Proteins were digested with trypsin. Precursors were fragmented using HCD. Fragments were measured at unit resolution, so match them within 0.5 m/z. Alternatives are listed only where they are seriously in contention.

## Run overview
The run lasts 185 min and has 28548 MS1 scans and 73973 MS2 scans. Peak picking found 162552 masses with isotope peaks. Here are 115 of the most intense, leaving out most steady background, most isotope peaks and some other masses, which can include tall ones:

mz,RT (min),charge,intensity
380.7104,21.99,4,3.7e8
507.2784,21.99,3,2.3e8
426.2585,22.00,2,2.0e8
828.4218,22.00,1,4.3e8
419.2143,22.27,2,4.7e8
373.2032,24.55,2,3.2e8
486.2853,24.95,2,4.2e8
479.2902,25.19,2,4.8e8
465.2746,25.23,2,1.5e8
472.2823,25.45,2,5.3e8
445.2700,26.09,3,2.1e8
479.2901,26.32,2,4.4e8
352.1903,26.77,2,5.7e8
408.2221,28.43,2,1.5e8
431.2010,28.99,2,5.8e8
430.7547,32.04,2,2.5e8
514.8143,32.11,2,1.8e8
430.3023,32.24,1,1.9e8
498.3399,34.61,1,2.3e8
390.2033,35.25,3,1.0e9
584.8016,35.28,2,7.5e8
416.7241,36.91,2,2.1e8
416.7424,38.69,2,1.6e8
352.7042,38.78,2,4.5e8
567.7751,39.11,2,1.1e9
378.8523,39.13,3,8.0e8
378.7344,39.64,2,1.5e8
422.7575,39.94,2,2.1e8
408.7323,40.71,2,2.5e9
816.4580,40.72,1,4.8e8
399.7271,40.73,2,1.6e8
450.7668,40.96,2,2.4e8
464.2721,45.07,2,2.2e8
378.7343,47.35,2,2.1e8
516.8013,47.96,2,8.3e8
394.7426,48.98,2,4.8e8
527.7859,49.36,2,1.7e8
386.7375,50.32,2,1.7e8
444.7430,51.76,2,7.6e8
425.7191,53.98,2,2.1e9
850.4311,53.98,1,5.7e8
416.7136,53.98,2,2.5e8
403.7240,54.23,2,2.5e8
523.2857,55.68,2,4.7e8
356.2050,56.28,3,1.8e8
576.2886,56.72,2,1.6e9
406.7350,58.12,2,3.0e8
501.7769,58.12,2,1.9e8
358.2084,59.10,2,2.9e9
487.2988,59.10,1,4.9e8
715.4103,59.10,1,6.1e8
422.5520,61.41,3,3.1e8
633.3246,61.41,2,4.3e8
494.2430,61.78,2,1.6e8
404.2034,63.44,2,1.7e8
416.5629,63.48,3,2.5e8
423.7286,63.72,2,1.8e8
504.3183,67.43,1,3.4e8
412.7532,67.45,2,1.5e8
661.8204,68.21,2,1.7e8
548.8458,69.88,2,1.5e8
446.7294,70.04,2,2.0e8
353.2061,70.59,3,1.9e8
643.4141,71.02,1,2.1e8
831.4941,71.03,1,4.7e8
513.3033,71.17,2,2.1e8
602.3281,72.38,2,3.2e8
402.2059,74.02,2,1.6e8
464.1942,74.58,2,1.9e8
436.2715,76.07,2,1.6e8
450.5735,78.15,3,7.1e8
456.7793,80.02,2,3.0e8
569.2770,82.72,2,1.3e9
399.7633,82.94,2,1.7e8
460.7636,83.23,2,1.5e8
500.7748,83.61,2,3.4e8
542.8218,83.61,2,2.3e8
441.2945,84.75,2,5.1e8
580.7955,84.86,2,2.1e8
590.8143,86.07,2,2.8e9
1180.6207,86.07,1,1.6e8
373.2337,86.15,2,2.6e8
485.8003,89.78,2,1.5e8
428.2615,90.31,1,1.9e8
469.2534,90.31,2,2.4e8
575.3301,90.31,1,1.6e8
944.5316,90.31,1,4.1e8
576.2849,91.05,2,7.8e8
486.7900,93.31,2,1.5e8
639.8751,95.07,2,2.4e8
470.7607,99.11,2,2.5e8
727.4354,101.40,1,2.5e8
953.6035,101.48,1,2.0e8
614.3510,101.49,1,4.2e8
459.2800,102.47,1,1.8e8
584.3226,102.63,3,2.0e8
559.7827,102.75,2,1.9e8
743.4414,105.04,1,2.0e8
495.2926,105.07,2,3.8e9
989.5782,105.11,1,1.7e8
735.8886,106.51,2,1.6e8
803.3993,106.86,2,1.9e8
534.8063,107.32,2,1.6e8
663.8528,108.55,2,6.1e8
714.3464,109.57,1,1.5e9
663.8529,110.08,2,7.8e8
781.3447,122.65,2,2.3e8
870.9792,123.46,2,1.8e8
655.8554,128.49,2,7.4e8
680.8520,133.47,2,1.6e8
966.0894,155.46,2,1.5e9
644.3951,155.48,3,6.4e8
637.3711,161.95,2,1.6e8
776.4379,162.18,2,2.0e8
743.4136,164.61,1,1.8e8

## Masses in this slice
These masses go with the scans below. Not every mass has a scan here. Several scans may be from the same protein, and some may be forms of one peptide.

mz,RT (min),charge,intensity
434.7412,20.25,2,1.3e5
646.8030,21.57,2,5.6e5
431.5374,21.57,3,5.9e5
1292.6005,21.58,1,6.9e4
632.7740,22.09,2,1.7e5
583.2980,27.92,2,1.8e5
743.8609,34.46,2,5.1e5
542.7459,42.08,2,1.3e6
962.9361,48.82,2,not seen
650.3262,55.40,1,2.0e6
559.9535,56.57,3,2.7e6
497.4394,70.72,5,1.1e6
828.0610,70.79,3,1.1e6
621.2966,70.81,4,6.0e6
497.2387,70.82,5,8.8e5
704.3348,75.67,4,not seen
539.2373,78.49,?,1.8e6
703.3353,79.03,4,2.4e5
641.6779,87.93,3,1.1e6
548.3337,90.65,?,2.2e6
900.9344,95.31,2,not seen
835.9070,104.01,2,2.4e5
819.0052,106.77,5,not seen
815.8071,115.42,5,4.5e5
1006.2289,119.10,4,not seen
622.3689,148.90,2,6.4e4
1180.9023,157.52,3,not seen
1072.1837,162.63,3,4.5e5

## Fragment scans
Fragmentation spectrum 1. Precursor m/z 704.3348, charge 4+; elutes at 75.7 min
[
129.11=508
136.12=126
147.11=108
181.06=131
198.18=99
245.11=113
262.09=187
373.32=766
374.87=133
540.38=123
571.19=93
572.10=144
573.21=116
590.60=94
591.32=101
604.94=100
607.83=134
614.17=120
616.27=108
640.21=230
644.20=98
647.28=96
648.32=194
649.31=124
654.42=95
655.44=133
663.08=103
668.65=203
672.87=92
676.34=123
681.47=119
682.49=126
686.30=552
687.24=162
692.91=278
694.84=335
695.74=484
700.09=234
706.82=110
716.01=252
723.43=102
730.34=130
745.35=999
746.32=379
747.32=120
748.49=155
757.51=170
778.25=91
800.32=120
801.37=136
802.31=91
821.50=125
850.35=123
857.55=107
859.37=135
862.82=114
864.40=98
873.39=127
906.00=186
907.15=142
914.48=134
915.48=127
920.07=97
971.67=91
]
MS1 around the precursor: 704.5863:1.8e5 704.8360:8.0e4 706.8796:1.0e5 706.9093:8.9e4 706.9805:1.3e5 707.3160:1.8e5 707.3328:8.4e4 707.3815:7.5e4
Matched peaks:
y6: 745.35
y6^2+: 373.32
a1: 129.11
y18^3+: 695.74
y6 M+1: 746.32
y12^2+: 692.91
b12^2+: 716.01
precursor-H2O^4+: 700.09
y5: 648.32
y13^2+: 757.51
b7: 859.37
b6: 730.34
y7: 873.39
y14^2+: 821.50
b15^2+: 864.40
b17^2+: 971.67
Interpretation: RADEEEENEAKEPAETLKPPEGW(kyn)R - 80%

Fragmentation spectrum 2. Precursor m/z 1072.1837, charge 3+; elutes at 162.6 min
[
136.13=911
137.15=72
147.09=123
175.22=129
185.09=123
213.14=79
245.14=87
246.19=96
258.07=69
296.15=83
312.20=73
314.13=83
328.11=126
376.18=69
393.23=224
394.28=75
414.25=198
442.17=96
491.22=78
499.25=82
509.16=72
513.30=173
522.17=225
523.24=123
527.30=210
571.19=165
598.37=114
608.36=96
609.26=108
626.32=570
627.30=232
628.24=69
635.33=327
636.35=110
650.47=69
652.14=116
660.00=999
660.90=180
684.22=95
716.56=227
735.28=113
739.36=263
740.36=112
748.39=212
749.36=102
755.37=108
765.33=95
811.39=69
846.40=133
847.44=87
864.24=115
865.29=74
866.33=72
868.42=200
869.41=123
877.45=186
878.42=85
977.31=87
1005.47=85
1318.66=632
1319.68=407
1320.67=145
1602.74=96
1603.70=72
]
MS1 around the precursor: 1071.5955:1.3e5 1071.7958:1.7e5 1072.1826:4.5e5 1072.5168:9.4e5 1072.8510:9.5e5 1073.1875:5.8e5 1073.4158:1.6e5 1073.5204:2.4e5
Matched peaks:
y11^2+: 660.00
Imm-Y: 136.13
y11: 1318.66
b6: 626.32
y11 M+1: 1319.68
y5: 635.33
b7: 739.36
b6 M+1: 627.30
y12^2+: 716.56
y4: 522.17
y3: 393.23
y6: 748.39
b5: 527.30
b8: 868.42
b4: 414.25
y7: 877.45
y1: 175.22
b8 M+1: 869.41
a6: 598.37
b7 M+1: 740.36
y5 M+1: 636.35
b6-NH3: 609.26
y6 M+1: 749.36
b6-H2O: 608.36
y2: 246.19
b14-H2O: 1602.74
y7 M+1: 878.42
y8: 1005.47
a5 or b9^2+: 499.25
y3 M+1: 394.28
b5-H2O: 509.16
y3-NH3: 376.18
a3: 258.07
Interpretation: IGDQLVLEEDYDETYIPSEQEILEFAR - 99%

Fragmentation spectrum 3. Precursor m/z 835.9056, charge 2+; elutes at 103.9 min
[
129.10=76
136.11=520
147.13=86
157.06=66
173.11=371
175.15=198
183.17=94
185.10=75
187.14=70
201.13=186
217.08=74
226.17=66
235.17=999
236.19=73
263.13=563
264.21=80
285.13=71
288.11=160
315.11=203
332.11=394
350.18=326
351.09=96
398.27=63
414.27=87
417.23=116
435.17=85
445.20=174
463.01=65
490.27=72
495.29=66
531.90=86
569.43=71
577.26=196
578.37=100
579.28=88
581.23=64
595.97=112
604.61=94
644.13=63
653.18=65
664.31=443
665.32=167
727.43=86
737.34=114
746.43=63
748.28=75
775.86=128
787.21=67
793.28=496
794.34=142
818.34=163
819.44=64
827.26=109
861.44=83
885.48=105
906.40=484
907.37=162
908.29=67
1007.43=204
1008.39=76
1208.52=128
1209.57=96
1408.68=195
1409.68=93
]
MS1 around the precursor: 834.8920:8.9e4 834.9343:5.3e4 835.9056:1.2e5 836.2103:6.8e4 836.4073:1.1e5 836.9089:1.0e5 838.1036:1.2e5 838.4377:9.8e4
Matched peaks:
a2: 235.17
b2: 263.13
y6: 793.28
y7: 906.40
y5 or b6: 664.31
b3-H2O: 332.11
b3: 350.18
y8: 1007.43
y1: 175.15
y4 or b5: 577.26
y12: 1408.68
b4-H2O: 445.20
y7 M+1: 907.37
y2: 288.11
y6 M+1: 794.34
y10: 1208.52
y3: 417.23
a7: 737.34
y10-H2O^2+: 595.97
b3 M+1: 351.09
y10 M+1: 1209.57
y12 M+1: 1409.68
a4: 435.17
b8-NH3: 861.44
y8 M+1: 1008.39
b7-NH3: 748.28
y1-H2O: 157.06
y8-H2O^2+: 495.29
Interpretation: YVSINSTLESC(cam)ELR - 99%

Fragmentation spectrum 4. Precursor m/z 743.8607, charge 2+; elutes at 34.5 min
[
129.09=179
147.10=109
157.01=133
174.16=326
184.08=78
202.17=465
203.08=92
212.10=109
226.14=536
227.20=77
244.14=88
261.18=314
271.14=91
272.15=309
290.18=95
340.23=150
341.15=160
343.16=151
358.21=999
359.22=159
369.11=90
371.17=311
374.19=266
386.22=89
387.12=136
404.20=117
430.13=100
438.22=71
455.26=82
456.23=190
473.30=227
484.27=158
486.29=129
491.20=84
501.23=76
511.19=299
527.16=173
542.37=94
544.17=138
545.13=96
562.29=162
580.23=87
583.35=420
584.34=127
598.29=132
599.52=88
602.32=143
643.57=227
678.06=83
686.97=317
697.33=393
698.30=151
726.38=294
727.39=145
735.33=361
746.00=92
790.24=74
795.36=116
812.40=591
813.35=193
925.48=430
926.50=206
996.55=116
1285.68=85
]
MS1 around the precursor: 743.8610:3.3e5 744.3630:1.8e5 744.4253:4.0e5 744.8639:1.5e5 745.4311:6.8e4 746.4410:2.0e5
Matched peaks:
y3: 358.21
y7: 812.40
b2: 202.17
y8: 925.48
y5: 583.35
y6: 697.33
precursor-H2O^2+: 735.33
a2: 174.16
y13^2+: 686.97
y2: 261.18
b3-NH3: 272.15
y12^2+: 643.57
y8 M+1: 926.50
y7 M+1: 813.35
y1-H2O: 129.09
b6: 562.29
y3-NH3: 341.15
y3 M+1: 359.22
y6 M+1: 698.30
y3-H2O: 340.23
b6-H2O: 544.17
b4-NH3: 387.12
y4: 486.29
y5 M+1: 584.34
b4: 404.20
y7-NH3: 795.36
y9: 996.55
y1: 147.10
y10^2+: 542.37
b3-H2O: 271.14
b4-H2O: 386.22
y2-NH3: 244.14
y12: 1285.68
b5: 491.20
b2-H2O: 184.08
b10^2+: 501.23
b8: 790.24
Interpretation: NSSDSAIDNPKPNK - 99%

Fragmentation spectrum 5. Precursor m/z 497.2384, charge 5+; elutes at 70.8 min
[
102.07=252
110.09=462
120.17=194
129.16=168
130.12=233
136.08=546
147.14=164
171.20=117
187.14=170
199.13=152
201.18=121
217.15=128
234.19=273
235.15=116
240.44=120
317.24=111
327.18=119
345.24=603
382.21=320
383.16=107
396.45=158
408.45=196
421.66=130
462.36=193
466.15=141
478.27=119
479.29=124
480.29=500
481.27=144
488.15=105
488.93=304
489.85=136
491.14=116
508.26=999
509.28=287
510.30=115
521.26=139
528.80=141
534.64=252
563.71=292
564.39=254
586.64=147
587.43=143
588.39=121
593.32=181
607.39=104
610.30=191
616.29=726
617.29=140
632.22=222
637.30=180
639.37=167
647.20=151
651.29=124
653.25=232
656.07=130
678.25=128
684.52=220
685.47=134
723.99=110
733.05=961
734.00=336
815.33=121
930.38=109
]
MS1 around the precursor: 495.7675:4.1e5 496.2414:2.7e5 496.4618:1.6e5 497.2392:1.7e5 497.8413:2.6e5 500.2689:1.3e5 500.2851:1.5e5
Matched peaks:
b4: 508.26
y14^2+: 733.05
y17^3+: 616.29
b3: 345.24
Imm-Y: 136.08
a4: 480.29
Imm-H: 110.09
y14^3+: 488.93
b4 M+1: 509.28
y2: 234.19
y13^2+: 684.52
y7^2+: 408.45
Imm-F: 120.17
b5: 637.30
a1 or y1-H2O: 129.16
y1: 147.14
y12^2+: 656.07
y2-NH3: 217.15
y7: 815.33
b3-H2O: 327.18
a3: 317.24
y8: 930.38
y11^2+: 607.39
Interpretation: RTSYEPFHPGPSPVDHDSLESK - 99%

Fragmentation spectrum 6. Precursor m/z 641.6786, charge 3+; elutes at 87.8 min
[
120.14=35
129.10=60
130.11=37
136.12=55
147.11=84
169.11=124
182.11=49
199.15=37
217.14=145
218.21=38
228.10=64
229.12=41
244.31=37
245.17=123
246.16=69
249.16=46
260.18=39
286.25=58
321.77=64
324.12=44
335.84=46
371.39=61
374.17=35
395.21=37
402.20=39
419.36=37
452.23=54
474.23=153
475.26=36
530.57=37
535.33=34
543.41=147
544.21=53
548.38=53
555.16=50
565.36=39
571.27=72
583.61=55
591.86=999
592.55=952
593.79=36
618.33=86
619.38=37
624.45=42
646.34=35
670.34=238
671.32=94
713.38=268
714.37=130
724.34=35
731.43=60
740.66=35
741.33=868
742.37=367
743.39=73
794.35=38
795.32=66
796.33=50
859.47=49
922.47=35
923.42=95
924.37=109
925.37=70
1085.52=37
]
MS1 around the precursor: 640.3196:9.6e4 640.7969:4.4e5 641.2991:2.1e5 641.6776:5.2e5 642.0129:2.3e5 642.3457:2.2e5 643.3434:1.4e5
Matched peaks:
y11^2+: 591.86
b7: 741.33
b7 M+1: 742.37
y7-H2O or a7: 713.38
b6: 670.34
b4: 474.23
y10^2+: 543.41
b6 M+1: 671.32
y6: 618.33
y1: 147.11
b5: 571.27
y7: 731.43
y8: 859.47
y2: 260.18
y4: 402.20
y10: 1085.52
y6 M+1: 619.38
b4 M+1: 475.26
b7-NH3: 724.34
Interpretation: RSTEPVAPPEQLSEAALK - 99%

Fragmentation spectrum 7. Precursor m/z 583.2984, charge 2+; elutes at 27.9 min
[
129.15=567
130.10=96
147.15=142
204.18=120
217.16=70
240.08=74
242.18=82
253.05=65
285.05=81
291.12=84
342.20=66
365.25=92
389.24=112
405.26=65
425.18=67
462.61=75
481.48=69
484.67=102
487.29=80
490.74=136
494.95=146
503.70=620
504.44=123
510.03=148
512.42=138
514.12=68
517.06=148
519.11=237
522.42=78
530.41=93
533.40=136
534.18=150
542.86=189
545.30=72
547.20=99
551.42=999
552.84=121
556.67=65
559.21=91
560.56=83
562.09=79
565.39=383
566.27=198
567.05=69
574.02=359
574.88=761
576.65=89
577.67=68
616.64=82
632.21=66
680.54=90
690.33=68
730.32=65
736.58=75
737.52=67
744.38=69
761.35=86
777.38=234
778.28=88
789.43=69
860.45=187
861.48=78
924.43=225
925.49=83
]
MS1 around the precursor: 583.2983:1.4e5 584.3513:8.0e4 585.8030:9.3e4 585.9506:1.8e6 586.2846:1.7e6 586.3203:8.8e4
Matched peaks:
y1-H2O: 129.15
precursor-H2O^2+: 574.02
y8: 777.38
y9: 924.43
y5: 534.18
y1: 147.15
b5: 533.40
y2: 204.18
b3: 389.24
y8 M+1: 778.28
b7: 761.35
y3: 291.12
y9 M+1: 925.49
b2: 242.18
b7-NH3: 744.38
y7: 690.33
y4: 405.26
Interpretation: KLM(ox)SGVENSGK - 99%

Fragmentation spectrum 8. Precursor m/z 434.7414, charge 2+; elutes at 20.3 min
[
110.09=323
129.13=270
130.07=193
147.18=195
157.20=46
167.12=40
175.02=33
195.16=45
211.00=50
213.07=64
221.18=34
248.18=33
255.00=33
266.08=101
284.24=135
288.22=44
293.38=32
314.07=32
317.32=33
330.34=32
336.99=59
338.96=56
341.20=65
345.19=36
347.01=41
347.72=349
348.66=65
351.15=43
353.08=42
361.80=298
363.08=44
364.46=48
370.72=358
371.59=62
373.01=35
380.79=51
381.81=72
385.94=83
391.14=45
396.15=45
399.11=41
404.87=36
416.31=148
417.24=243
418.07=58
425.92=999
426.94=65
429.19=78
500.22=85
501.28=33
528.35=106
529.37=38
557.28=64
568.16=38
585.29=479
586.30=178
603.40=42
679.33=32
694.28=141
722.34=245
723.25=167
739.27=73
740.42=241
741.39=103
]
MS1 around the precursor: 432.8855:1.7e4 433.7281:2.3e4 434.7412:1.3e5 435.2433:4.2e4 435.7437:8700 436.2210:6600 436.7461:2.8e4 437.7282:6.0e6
Matched peaks:
precursor-H2O^2+: 425.92
b6: 585.29
y7-H2O^2+: 347.72
Imm-H: 110.09
b7^2+: 361.80
a1 or y1-H2O: 129.13
b7: 722.34
y1: 147.18
b6 M+1: 586.30
y2: 284.24
b5: 528.35
b4: 429.19
y3: 341.20
a6: 557.28
b5 M+1: 529.37
Interpretation: RGSQVGHK - 99%

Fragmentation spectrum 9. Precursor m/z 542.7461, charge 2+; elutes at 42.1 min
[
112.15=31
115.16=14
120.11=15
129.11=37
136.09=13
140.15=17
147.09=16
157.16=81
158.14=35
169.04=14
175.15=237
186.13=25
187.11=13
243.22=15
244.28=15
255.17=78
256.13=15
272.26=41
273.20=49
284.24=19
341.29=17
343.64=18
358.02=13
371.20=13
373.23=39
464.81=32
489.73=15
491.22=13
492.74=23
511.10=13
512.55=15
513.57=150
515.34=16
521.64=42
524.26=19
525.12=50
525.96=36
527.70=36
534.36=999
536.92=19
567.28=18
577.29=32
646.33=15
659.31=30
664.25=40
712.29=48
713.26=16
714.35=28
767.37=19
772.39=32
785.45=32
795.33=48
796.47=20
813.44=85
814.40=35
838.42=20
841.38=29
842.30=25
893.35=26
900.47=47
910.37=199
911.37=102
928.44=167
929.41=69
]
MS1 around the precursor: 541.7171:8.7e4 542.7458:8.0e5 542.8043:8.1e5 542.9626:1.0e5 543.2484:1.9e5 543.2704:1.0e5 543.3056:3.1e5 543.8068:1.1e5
Matched peaks:
y1: 175.15
b8: 910.37
y8: 928.44
y1-H2O: 157.16
y8 M+1: 929.41
y2-NH3: 273.20
b7: 795.33
y6: 712.29
b6: 664.25
b3: 373.23
a1: 129.11
b5: 577.29
y8^2+: 464.81
y7: 841.38
b8-NH3: 893.35
b7 M+1: 796.47
y6 M+1: 713.26
Interpretation: RSEGFSMDR - 99%

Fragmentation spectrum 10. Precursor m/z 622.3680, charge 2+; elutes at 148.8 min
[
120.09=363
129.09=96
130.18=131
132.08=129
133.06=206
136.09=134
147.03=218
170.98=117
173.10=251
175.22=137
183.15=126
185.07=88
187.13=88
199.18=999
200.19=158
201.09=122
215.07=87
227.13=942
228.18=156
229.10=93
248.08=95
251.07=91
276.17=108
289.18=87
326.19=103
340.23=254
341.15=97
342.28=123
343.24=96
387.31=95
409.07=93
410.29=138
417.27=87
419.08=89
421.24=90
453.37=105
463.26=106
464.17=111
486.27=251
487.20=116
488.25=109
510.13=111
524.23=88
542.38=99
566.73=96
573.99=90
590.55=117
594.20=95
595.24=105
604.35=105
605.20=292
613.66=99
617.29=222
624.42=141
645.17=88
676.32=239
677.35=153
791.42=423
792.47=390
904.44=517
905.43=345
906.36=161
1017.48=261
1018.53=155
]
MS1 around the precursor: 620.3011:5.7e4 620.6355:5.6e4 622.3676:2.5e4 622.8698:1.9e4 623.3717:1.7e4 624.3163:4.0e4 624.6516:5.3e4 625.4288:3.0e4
Matched peaks:
a2: 199.18
b2: 227.13
y7: 904.44
y6: 791.42
y7 M+1: 905.43
y8: 1017.48
b3: 340.23
y4: 486.27
y5: 676.32
y1: 147.03
y8 M+1: 1018.53
b4: 453.37
y1-H2O: 129.09
Interpretation: LLLIDW(kyn)PELK - 90%

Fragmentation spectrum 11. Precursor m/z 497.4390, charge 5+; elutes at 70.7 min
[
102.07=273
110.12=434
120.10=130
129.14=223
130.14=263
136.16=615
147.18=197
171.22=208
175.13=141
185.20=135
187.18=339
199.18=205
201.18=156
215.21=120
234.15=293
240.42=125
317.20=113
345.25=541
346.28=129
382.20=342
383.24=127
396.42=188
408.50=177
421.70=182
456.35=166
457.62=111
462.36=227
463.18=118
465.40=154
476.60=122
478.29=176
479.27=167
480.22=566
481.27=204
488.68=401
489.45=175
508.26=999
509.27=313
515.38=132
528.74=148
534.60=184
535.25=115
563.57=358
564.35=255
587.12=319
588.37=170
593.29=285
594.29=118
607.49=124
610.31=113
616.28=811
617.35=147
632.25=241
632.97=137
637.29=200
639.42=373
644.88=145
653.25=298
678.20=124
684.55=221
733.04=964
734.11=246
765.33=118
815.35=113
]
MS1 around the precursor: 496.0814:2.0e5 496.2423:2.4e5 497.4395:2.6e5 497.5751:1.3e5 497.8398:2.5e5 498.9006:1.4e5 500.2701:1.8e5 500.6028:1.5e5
Matched peaks:
b4: 508.26
y14^2+: 733.04
y17^3+: 616.28
Imm-Y: 136.16
b3: 345.25
Imm-H: 110.12
b10^2+: 587.12
b4 M+1: 509.27
y2: 234.15
a1 or y1-H2O: 129.14
y13^2+: 684.55
b5: 637.29
y1: 147.18
Imm-F: 120.10
y6: 678.20
y11^2+: 607.49
y7: 815.35
a3: 317.20
Interpretation: RTSYEPFHPGPSPVDHDSLESK selected as M+1 - 99%

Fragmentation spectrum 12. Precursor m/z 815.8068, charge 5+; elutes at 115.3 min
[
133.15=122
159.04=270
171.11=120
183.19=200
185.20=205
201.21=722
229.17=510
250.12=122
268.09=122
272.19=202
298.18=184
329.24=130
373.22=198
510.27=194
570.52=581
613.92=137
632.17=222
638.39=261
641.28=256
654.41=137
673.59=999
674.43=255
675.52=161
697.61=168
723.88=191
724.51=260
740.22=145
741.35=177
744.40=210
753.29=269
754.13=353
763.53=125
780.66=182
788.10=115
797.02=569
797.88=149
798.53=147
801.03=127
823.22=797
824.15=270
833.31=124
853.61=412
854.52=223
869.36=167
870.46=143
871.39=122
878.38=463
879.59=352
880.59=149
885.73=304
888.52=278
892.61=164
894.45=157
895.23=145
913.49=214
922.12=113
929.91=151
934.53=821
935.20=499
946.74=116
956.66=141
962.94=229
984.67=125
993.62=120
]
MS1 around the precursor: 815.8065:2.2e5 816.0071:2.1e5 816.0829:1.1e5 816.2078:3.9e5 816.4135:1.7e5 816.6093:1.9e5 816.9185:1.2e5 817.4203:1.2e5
Matched peaks:
y11^2+: 673.59
a2: 201.21
y13^2+: 797.02
b2: 229.17
y14^2+: 853.61
y5: 641.28
y2: 272.19
y3: 373.22
y4 or b5: 510.27
y18^3+: 697.61
y7: 869.36
b17^2+: 894.45
y6: 740.22
y20^3+: 763.53
b19^2+: 993.62
Interpretation: EVLPASPRPDQSRPTGVPTPTSVLSC(cam)PSYEEVMHTPR - 90%

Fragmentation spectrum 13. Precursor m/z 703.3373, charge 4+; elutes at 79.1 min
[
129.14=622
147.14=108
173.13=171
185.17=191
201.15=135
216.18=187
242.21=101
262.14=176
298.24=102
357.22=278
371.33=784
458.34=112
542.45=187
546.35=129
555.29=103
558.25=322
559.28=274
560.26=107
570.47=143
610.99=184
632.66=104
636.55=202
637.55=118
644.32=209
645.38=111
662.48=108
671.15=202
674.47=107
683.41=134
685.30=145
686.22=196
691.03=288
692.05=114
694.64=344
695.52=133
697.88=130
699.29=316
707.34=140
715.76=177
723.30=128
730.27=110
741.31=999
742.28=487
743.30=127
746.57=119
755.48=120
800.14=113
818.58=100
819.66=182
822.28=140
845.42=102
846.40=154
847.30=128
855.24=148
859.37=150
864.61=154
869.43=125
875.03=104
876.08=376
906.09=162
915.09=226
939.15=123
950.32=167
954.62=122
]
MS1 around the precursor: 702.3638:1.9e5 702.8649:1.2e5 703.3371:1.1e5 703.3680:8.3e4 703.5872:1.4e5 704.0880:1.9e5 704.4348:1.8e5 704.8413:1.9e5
Matched peaks:
y6: 741.31
y6^2+: 371.33
a1: 129.14
y6 M+1: 742.28
y18^3+: 694.64
b16^2+: 915.09
y5: 644.32
y14^2+: 819.66
b12^2+: 715.76
b15^2+: 864.61
b7: 859.37
y6-H2O or b19^3+: 723.30
y7: 869.43
b14^2+: 800.14
y5 M+1: 645.38
b6: 730.27
Interpretation: RADEEEENEAKEPAETLKPPEGWR - 99%

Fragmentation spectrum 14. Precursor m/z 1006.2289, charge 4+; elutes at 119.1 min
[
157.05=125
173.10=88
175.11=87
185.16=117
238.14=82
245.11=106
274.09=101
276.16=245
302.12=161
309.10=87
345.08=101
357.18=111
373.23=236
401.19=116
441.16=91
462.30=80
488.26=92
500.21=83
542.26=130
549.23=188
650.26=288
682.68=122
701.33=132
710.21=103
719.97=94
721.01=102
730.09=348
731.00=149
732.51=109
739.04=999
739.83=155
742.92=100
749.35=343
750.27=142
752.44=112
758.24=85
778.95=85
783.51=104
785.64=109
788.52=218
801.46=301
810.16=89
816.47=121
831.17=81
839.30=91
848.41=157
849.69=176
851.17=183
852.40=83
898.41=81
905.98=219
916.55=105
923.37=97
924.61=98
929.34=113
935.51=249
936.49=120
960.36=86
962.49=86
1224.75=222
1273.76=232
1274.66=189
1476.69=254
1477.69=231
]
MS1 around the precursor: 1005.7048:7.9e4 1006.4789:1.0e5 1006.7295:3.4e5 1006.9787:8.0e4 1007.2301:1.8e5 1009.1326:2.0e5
Matched peaks:
y15^2+: 739.04
y7: 749.35
b15^2+: 801.46
y6: 650.26
y15: 1476.69
y9: 935.51
y2: 276.16
b4: 373.23
b24^2+: 1273.76
y15 M+1: 1477.69
y16^2+: 788.52
y5: 549.23
b16^2+: 851.17
b24^3+: 849.69
y8: 848.41
y7 M+1: 750.27
y1-H2O or a2: 157.05
y9 M+1: 936.49
b2: 185.16
b17^2+: 916.55
y1: 175.11
y4: 462.30
Interpretation: ALMGSFDDKVEDHGVVMSQPM(ox)GVVPGTANTSVVTSGETR - 65%; alternatively ALMGSFDDKVEDHGVVM(ox)SQPMGVVPGTANTSVVTSGETR - 25%
Positional isomers that this scan does not fully resolve.

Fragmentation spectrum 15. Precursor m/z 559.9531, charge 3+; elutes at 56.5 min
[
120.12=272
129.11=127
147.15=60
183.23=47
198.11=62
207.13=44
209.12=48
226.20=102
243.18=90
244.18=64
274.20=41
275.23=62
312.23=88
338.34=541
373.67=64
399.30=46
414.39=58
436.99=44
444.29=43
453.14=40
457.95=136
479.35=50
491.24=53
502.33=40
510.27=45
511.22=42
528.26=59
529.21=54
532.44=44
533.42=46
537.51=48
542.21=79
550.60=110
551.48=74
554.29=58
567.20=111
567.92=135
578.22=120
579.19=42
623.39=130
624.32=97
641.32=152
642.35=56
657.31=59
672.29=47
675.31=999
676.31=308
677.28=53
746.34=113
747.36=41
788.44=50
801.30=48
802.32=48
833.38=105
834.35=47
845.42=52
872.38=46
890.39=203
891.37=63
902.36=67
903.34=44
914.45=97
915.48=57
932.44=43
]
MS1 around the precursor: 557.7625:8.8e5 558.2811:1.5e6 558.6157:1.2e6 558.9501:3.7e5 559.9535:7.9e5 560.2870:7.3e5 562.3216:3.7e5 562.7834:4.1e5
Matched peaks:
y7: 675.31
y7^2+: 338.34
y7 M+1: 676.31
Imm-F: 120.12
y10: 890.39
b6: 641.32
b9-H2O^2+: 457.95
b6-H2O: 623.39
y1-H2O: 129.11
y6: 578.22
y8: 746.34
b11^2+: 550.60
y9: 833.38
b9-H2O: 914.45
b2: 243.18
a3: 312.23
y8^2+: 373.67
y10 M+1: 891.37
y3: 275.23
y1: 147.15
y7-H2O: 657.31
b5: 554.29
b6 M+1: 642.35
y5: 491.24
b8: 845.42
b7: 788.44
y9 M+1: 834.35
y10-H2O: 872.38
b9: 932.44
y6 M+1: 579.19
y8 M+1: 747.36
b10^2+: 502.33
Interpretation: NKPLTSFGSAPSSEGAK - 99%

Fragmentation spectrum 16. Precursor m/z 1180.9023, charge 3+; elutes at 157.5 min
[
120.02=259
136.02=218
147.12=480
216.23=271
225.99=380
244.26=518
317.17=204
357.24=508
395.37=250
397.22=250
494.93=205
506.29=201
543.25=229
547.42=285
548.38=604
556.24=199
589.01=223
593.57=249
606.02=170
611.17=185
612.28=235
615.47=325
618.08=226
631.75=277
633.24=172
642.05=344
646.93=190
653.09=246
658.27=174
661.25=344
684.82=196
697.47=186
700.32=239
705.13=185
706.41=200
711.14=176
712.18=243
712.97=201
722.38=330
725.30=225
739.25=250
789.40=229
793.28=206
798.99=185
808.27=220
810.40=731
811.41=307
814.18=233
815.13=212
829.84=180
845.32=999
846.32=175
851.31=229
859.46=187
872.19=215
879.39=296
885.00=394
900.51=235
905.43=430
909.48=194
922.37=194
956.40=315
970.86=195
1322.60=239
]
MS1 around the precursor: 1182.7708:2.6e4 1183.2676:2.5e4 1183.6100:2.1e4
Matched peaks:
y7: 810.40
b2: 244.26
b3: 357.24
y1: 147.12
b2-H2O: 225.99
y12^2+: 661.25
y6-NH3: 722.38
y7 M+1: 811.41
a2: 216.23
y3: 397.22
y6: 739.25
b6-H2O: 612.28
Imm-Y: 136.02
y8: 909.48
b8-H2O or y24^3+: 922.37
y13^2+: 711.14
Interpretation: ENLASDM(ox)YLISQMDSDQYVPITTVANLDHIK - 90%

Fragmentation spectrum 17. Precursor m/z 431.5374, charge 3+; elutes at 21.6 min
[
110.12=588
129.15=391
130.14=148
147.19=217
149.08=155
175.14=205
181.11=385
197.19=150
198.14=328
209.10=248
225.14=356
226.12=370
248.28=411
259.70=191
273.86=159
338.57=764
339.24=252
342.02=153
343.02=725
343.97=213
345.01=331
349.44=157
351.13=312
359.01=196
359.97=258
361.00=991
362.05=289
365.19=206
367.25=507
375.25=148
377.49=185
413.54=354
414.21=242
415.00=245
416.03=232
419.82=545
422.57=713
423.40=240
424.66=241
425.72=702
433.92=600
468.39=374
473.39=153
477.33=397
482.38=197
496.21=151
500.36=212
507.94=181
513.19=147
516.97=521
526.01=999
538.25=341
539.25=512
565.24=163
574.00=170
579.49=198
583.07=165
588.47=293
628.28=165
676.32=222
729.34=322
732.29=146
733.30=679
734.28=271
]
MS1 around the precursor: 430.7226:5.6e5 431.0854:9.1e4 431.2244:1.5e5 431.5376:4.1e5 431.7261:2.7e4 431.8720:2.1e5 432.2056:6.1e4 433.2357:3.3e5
Matched peaks:
y9^2+: 526.01
precursor-H2O^3+: 425.72
y7^2+: 433.92
Imm-H: 110.12
y2: 248.28
y8^2+: 477.33
y1-H2O: 129.15
y6: 729.34
y9^3+: 351.13
y1: 147.19
y6^2+: 365.19
b10^2+ or y10-H2O^2+: 574.00
y5: 628.28
y10^2+: 583.07
y4-NH3: 496.21
y4: 513.19
Interpretation: QNPSHTDQHTK - 99%

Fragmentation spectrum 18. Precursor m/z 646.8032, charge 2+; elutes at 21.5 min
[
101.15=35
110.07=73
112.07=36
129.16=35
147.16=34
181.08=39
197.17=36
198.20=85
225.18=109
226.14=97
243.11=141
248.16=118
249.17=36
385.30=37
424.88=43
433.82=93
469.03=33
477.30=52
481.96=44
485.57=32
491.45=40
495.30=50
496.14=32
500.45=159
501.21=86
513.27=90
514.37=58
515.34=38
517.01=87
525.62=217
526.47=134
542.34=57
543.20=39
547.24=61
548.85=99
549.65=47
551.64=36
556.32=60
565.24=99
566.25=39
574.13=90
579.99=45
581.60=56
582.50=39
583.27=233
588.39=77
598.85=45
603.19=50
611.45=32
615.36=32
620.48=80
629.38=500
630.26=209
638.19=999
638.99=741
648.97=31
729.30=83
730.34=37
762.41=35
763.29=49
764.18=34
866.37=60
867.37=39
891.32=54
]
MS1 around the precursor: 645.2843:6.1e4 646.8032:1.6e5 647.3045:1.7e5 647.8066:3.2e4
The same neutral mass as scan 17, at another charge and at about the same time. Recurring here: scan 17's y1, y2, y4, y6, y7^2+ and y9^2+.
Matched peaks:
precursor-H2O^2+: 638.19
y9^2+: 525.62
b2: 243.11
y2: 248.16
b2-H2O: 225.18
y7^2+: 433.82
y4: 513.27
y6: 729.30
Imm-H: 110.07
b5-NH3: 547.24
y7: 866.37
b8-NH3: 891.32
y4-H2O: 495.30
b7-NH3: 763.29
y7 M+1: 867.37
y3: 385.30
y6 M+1: 730.34
y1-H2O: 129.16
a1: 101.15
b7-H2O: 762.41
y1: 147.16
Interpretation: QNPSHTDQHTK - 99%

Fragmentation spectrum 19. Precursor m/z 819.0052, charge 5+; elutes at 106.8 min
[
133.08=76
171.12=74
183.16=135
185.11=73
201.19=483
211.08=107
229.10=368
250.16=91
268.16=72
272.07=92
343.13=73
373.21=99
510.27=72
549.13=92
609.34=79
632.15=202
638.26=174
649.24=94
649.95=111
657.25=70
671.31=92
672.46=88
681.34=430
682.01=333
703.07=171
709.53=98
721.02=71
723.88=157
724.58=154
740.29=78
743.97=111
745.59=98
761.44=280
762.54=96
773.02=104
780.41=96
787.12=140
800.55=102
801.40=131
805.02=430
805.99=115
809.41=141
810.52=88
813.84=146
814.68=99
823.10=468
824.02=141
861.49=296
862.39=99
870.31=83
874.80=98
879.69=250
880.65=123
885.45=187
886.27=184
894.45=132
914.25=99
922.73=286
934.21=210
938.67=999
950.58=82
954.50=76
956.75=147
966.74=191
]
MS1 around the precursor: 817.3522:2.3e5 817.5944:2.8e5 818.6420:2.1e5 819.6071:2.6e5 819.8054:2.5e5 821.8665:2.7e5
Compared with scan 12, this peptide measures about 15.99 Da heavier. Recurring here: that scan's b2, b17^2+, y2 and y3. Moved by the same mass, divided by the ion's charge: scan 12's y5 to 657.25, y7 to 885.45, y11^2+ to 681.34, y13^2+ to 805.02, y14^2+ to 861.49.
Matched peaks:
a2: 201.19
y11^2+: 681.34
y13^2+: 805.02
b2: 229.10
y14^2+: 861.49
y12^2+: 761.44
b18-H2O^2+: 934.21
y7: 885.45
b17^2+: 894.45
b2-H2O: 211.08
y3: 373.21
y2: 272.07
y16^2+: 954.50
y5: 657.25
Interpretation: EVLPASPRPDQSRPTGVPTPTSVLSC(cam)PSYEEVM(ox)HTPR - 90%

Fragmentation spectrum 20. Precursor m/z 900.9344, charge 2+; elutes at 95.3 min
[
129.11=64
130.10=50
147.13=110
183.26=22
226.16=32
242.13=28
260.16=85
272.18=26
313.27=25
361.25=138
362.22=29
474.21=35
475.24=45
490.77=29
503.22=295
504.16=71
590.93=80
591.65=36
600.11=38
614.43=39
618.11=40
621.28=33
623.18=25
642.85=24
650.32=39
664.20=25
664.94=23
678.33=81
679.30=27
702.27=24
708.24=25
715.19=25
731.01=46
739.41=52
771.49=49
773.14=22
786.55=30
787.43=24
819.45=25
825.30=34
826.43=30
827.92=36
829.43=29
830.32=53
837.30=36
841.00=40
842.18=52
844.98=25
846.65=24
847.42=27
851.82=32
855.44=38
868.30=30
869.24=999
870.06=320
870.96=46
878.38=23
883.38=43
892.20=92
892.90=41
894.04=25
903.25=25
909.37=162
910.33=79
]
Matched peaks:
b4: 503.22
b8: 909.37
y3: 361.25
y1: 147.13
precursor-H2O^2+: 892.20
y2: 260.16
y6: 678.33
b11^2+: 590.93
b8 M+1: 910.33
b4 M+1: 504.16
y1-H2O: 129.11
a4: 475.24
y5: 621.28
y3 M+1: 362.22
Interpretation: (ac)-SC(cam)GRPPPDVDGM(ox)ITLK - 99%

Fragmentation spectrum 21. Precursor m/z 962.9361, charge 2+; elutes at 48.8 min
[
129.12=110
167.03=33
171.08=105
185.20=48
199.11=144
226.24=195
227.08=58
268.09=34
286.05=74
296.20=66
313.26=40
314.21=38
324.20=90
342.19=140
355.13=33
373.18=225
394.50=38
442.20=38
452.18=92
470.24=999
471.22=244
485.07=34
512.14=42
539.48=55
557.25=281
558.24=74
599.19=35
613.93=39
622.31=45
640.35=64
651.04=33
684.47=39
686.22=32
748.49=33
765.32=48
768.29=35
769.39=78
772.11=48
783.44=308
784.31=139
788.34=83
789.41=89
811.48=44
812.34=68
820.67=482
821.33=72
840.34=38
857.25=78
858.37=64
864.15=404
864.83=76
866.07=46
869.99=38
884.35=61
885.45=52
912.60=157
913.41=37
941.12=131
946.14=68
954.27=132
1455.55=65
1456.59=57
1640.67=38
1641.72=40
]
Matched peaks:
y4: 470.24
y14^2+: 820.67
y15^2+: 864.15
y7: 783.44
y5: 557.25
y4 M+1: 471.22
y3: 373.18
y16^2+ or y8: 912.60
b2: 199.11
y7 M+1: 784.31
y1-H2O: 129.12
a2: 171.08
y4-H2O: 452.18
b7: 769.39
b3: 286.05
y5 M+1: 558.24
b13: 1455.55
b6: 640.35
b8: 884.35
b13 M+1: 1456.59
y7-H2O: 765.32
b6-H2O: 622.31
b3-H2O: 268.09
y6: 686.22
Interpretation: TPSPKEEDEEPESPPEK - 99%

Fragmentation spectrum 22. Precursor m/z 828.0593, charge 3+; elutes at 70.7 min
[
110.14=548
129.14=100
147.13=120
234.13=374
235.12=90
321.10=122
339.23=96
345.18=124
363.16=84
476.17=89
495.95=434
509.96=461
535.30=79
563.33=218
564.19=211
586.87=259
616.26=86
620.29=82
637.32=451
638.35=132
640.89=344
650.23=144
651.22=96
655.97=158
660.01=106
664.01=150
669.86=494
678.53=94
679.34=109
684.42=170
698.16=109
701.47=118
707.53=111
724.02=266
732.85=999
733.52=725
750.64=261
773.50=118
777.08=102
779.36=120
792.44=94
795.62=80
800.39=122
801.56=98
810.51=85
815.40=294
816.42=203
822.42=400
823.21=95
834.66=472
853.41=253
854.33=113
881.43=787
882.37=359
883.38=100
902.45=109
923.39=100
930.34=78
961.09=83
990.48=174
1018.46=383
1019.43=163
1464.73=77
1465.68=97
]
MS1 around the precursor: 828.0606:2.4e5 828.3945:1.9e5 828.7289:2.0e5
Same neutral mass as scan 5, in a different charge state and at about the same time. Recurring here: scan 5's y1, y2, y7, y8, y12^2+, y13^2+, y14^2+ and y17^3+.
Matched peaks:
y14^2+: 732.85
b7: 881.43
Imm-H: 110.14
b18^3+ or b12-H2O^2+: 669.86
b15^2+: 834.66
b8^2+: 509.96
b5: 637.32
precursor-H2O^3+: 822.42
b8: 1018.46
y2: 234.13
b7 M+1: 882.37
b17^3+: 640.89
y7: 815.40
y14-H2O^2+: 724.02
b20^3+: 750.64
b10^2+: 586.87
a7: 853.41
y5: 563.33
a8: 990.48
y13^2+: 684.42
b8 M+1: 1019.43
y12^2+: 655.97
b5 M+1: 638.35
b3: 345.18
y1: 147.13
b19^3+ or y19-H2O^3+: 707.53
b14^2+: 777.08
y17^2+: 923.39
a1 or y1-H2O: 129.14
y15-H2O^2+: 792.44
y4: 476.17
y17^3+: 616.26
y3: 363.16
b5-NH3: 620.29
y8: 930.34
y14: 1464.73
Interpretation: RTSYEPFHPGPSPVDHDSLESK - 99%

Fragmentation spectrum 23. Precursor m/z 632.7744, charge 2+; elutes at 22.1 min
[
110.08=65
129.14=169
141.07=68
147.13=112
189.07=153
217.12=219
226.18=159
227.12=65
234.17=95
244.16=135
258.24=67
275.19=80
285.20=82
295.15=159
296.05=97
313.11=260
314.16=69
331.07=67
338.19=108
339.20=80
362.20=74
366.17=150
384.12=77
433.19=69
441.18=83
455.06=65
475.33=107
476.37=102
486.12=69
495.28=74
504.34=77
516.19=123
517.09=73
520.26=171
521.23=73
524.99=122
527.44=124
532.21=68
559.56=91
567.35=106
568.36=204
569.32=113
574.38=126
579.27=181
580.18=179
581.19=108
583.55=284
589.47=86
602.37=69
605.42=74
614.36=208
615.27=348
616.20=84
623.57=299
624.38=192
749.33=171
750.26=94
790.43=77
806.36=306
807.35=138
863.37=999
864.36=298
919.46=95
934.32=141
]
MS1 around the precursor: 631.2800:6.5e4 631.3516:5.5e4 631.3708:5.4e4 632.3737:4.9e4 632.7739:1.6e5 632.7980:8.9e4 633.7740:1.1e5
Matched peaks:
y10: 863.37
y9: 806.36
y10 M+1: 864.36
b3-H2O: 313.11
y2-NH3: 217.12
y13^2+: 568.36
y8: 749.33
y5: 520.26
y1-H2O: 129.14
y11: 934.32
y9 M+1: 807.35
b2: 244.16
b6: 516.19
y1: 147.13
y2: 234.17
y8 M+1: 750.26
b5-H2O: 441.18
b4-H2O: 384.12
y3: 362.20
y5 M+1: 521.23
y4: 433.19
b3: 331.07
Interpretation: ENSAGGGGDSAQSK - 99%

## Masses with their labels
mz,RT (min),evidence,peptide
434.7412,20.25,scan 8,RGSQVGHK
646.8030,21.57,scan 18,QNPSHTDQHTK
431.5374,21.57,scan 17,QNPSHTDQHTK
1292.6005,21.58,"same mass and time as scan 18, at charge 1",QNPSHTDQHTK
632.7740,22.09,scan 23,ENSAGGGGDSAQSK
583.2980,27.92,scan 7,KLM(ox)SGVENSGK
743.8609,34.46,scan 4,NSSDSAIDNPKPNK
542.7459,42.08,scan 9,RSEGFSMDR
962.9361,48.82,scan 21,TPSPKEEDEEPESPPEK
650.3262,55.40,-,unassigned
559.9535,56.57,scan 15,NKPLTSFGSAPSSEGAK
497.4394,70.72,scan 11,RTSYEPFHPGPSPVDHDSLESK selected as M+1
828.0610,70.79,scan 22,RTSYEPFHPGPSPVDHDSLESK
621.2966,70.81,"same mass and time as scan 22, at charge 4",RTSYEPFHPGPSPVDHDSLESK
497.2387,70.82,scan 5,RTSYEPFHPGPSPVDHDSLESK
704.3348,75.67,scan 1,RADEEEENEAKEPAETLKPPEGW(kyn)R (uncertain)
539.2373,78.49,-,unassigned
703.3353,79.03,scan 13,RADEEEENEAKEPAETLKPPEGWR
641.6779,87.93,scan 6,RSTEPVAPPEQLSEAALK
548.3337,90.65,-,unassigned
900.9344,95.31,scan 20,(ac)-SC(cam)GRPPPDVDGM(ox)ITLK
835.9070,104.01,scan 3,YVSINSTLESC(cam)ELR
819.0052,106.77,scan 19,EVLPASPRPDQSRPTGVPTPTSVLSC(cam)PSYEEVM(ox)HTPR
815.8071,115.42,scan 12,EVLPASPRPDQSRPTGVPTPTSVLSC(cam)PSYEEVMHTPR
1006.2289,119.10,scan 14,ALMGSFDDKVEDHGVVMSQPM(ox)GVVPGTANTSVVTSGETR (site uncertain)
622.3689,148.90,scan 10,LLLIDW(kyn)PELK
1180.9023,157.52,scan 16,ENLASDM(ox)YLISQMDSDQYVPITTVANLDHIK
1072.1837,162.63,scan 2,IGDQLVLEEDYDETYIPSEQEILEFAR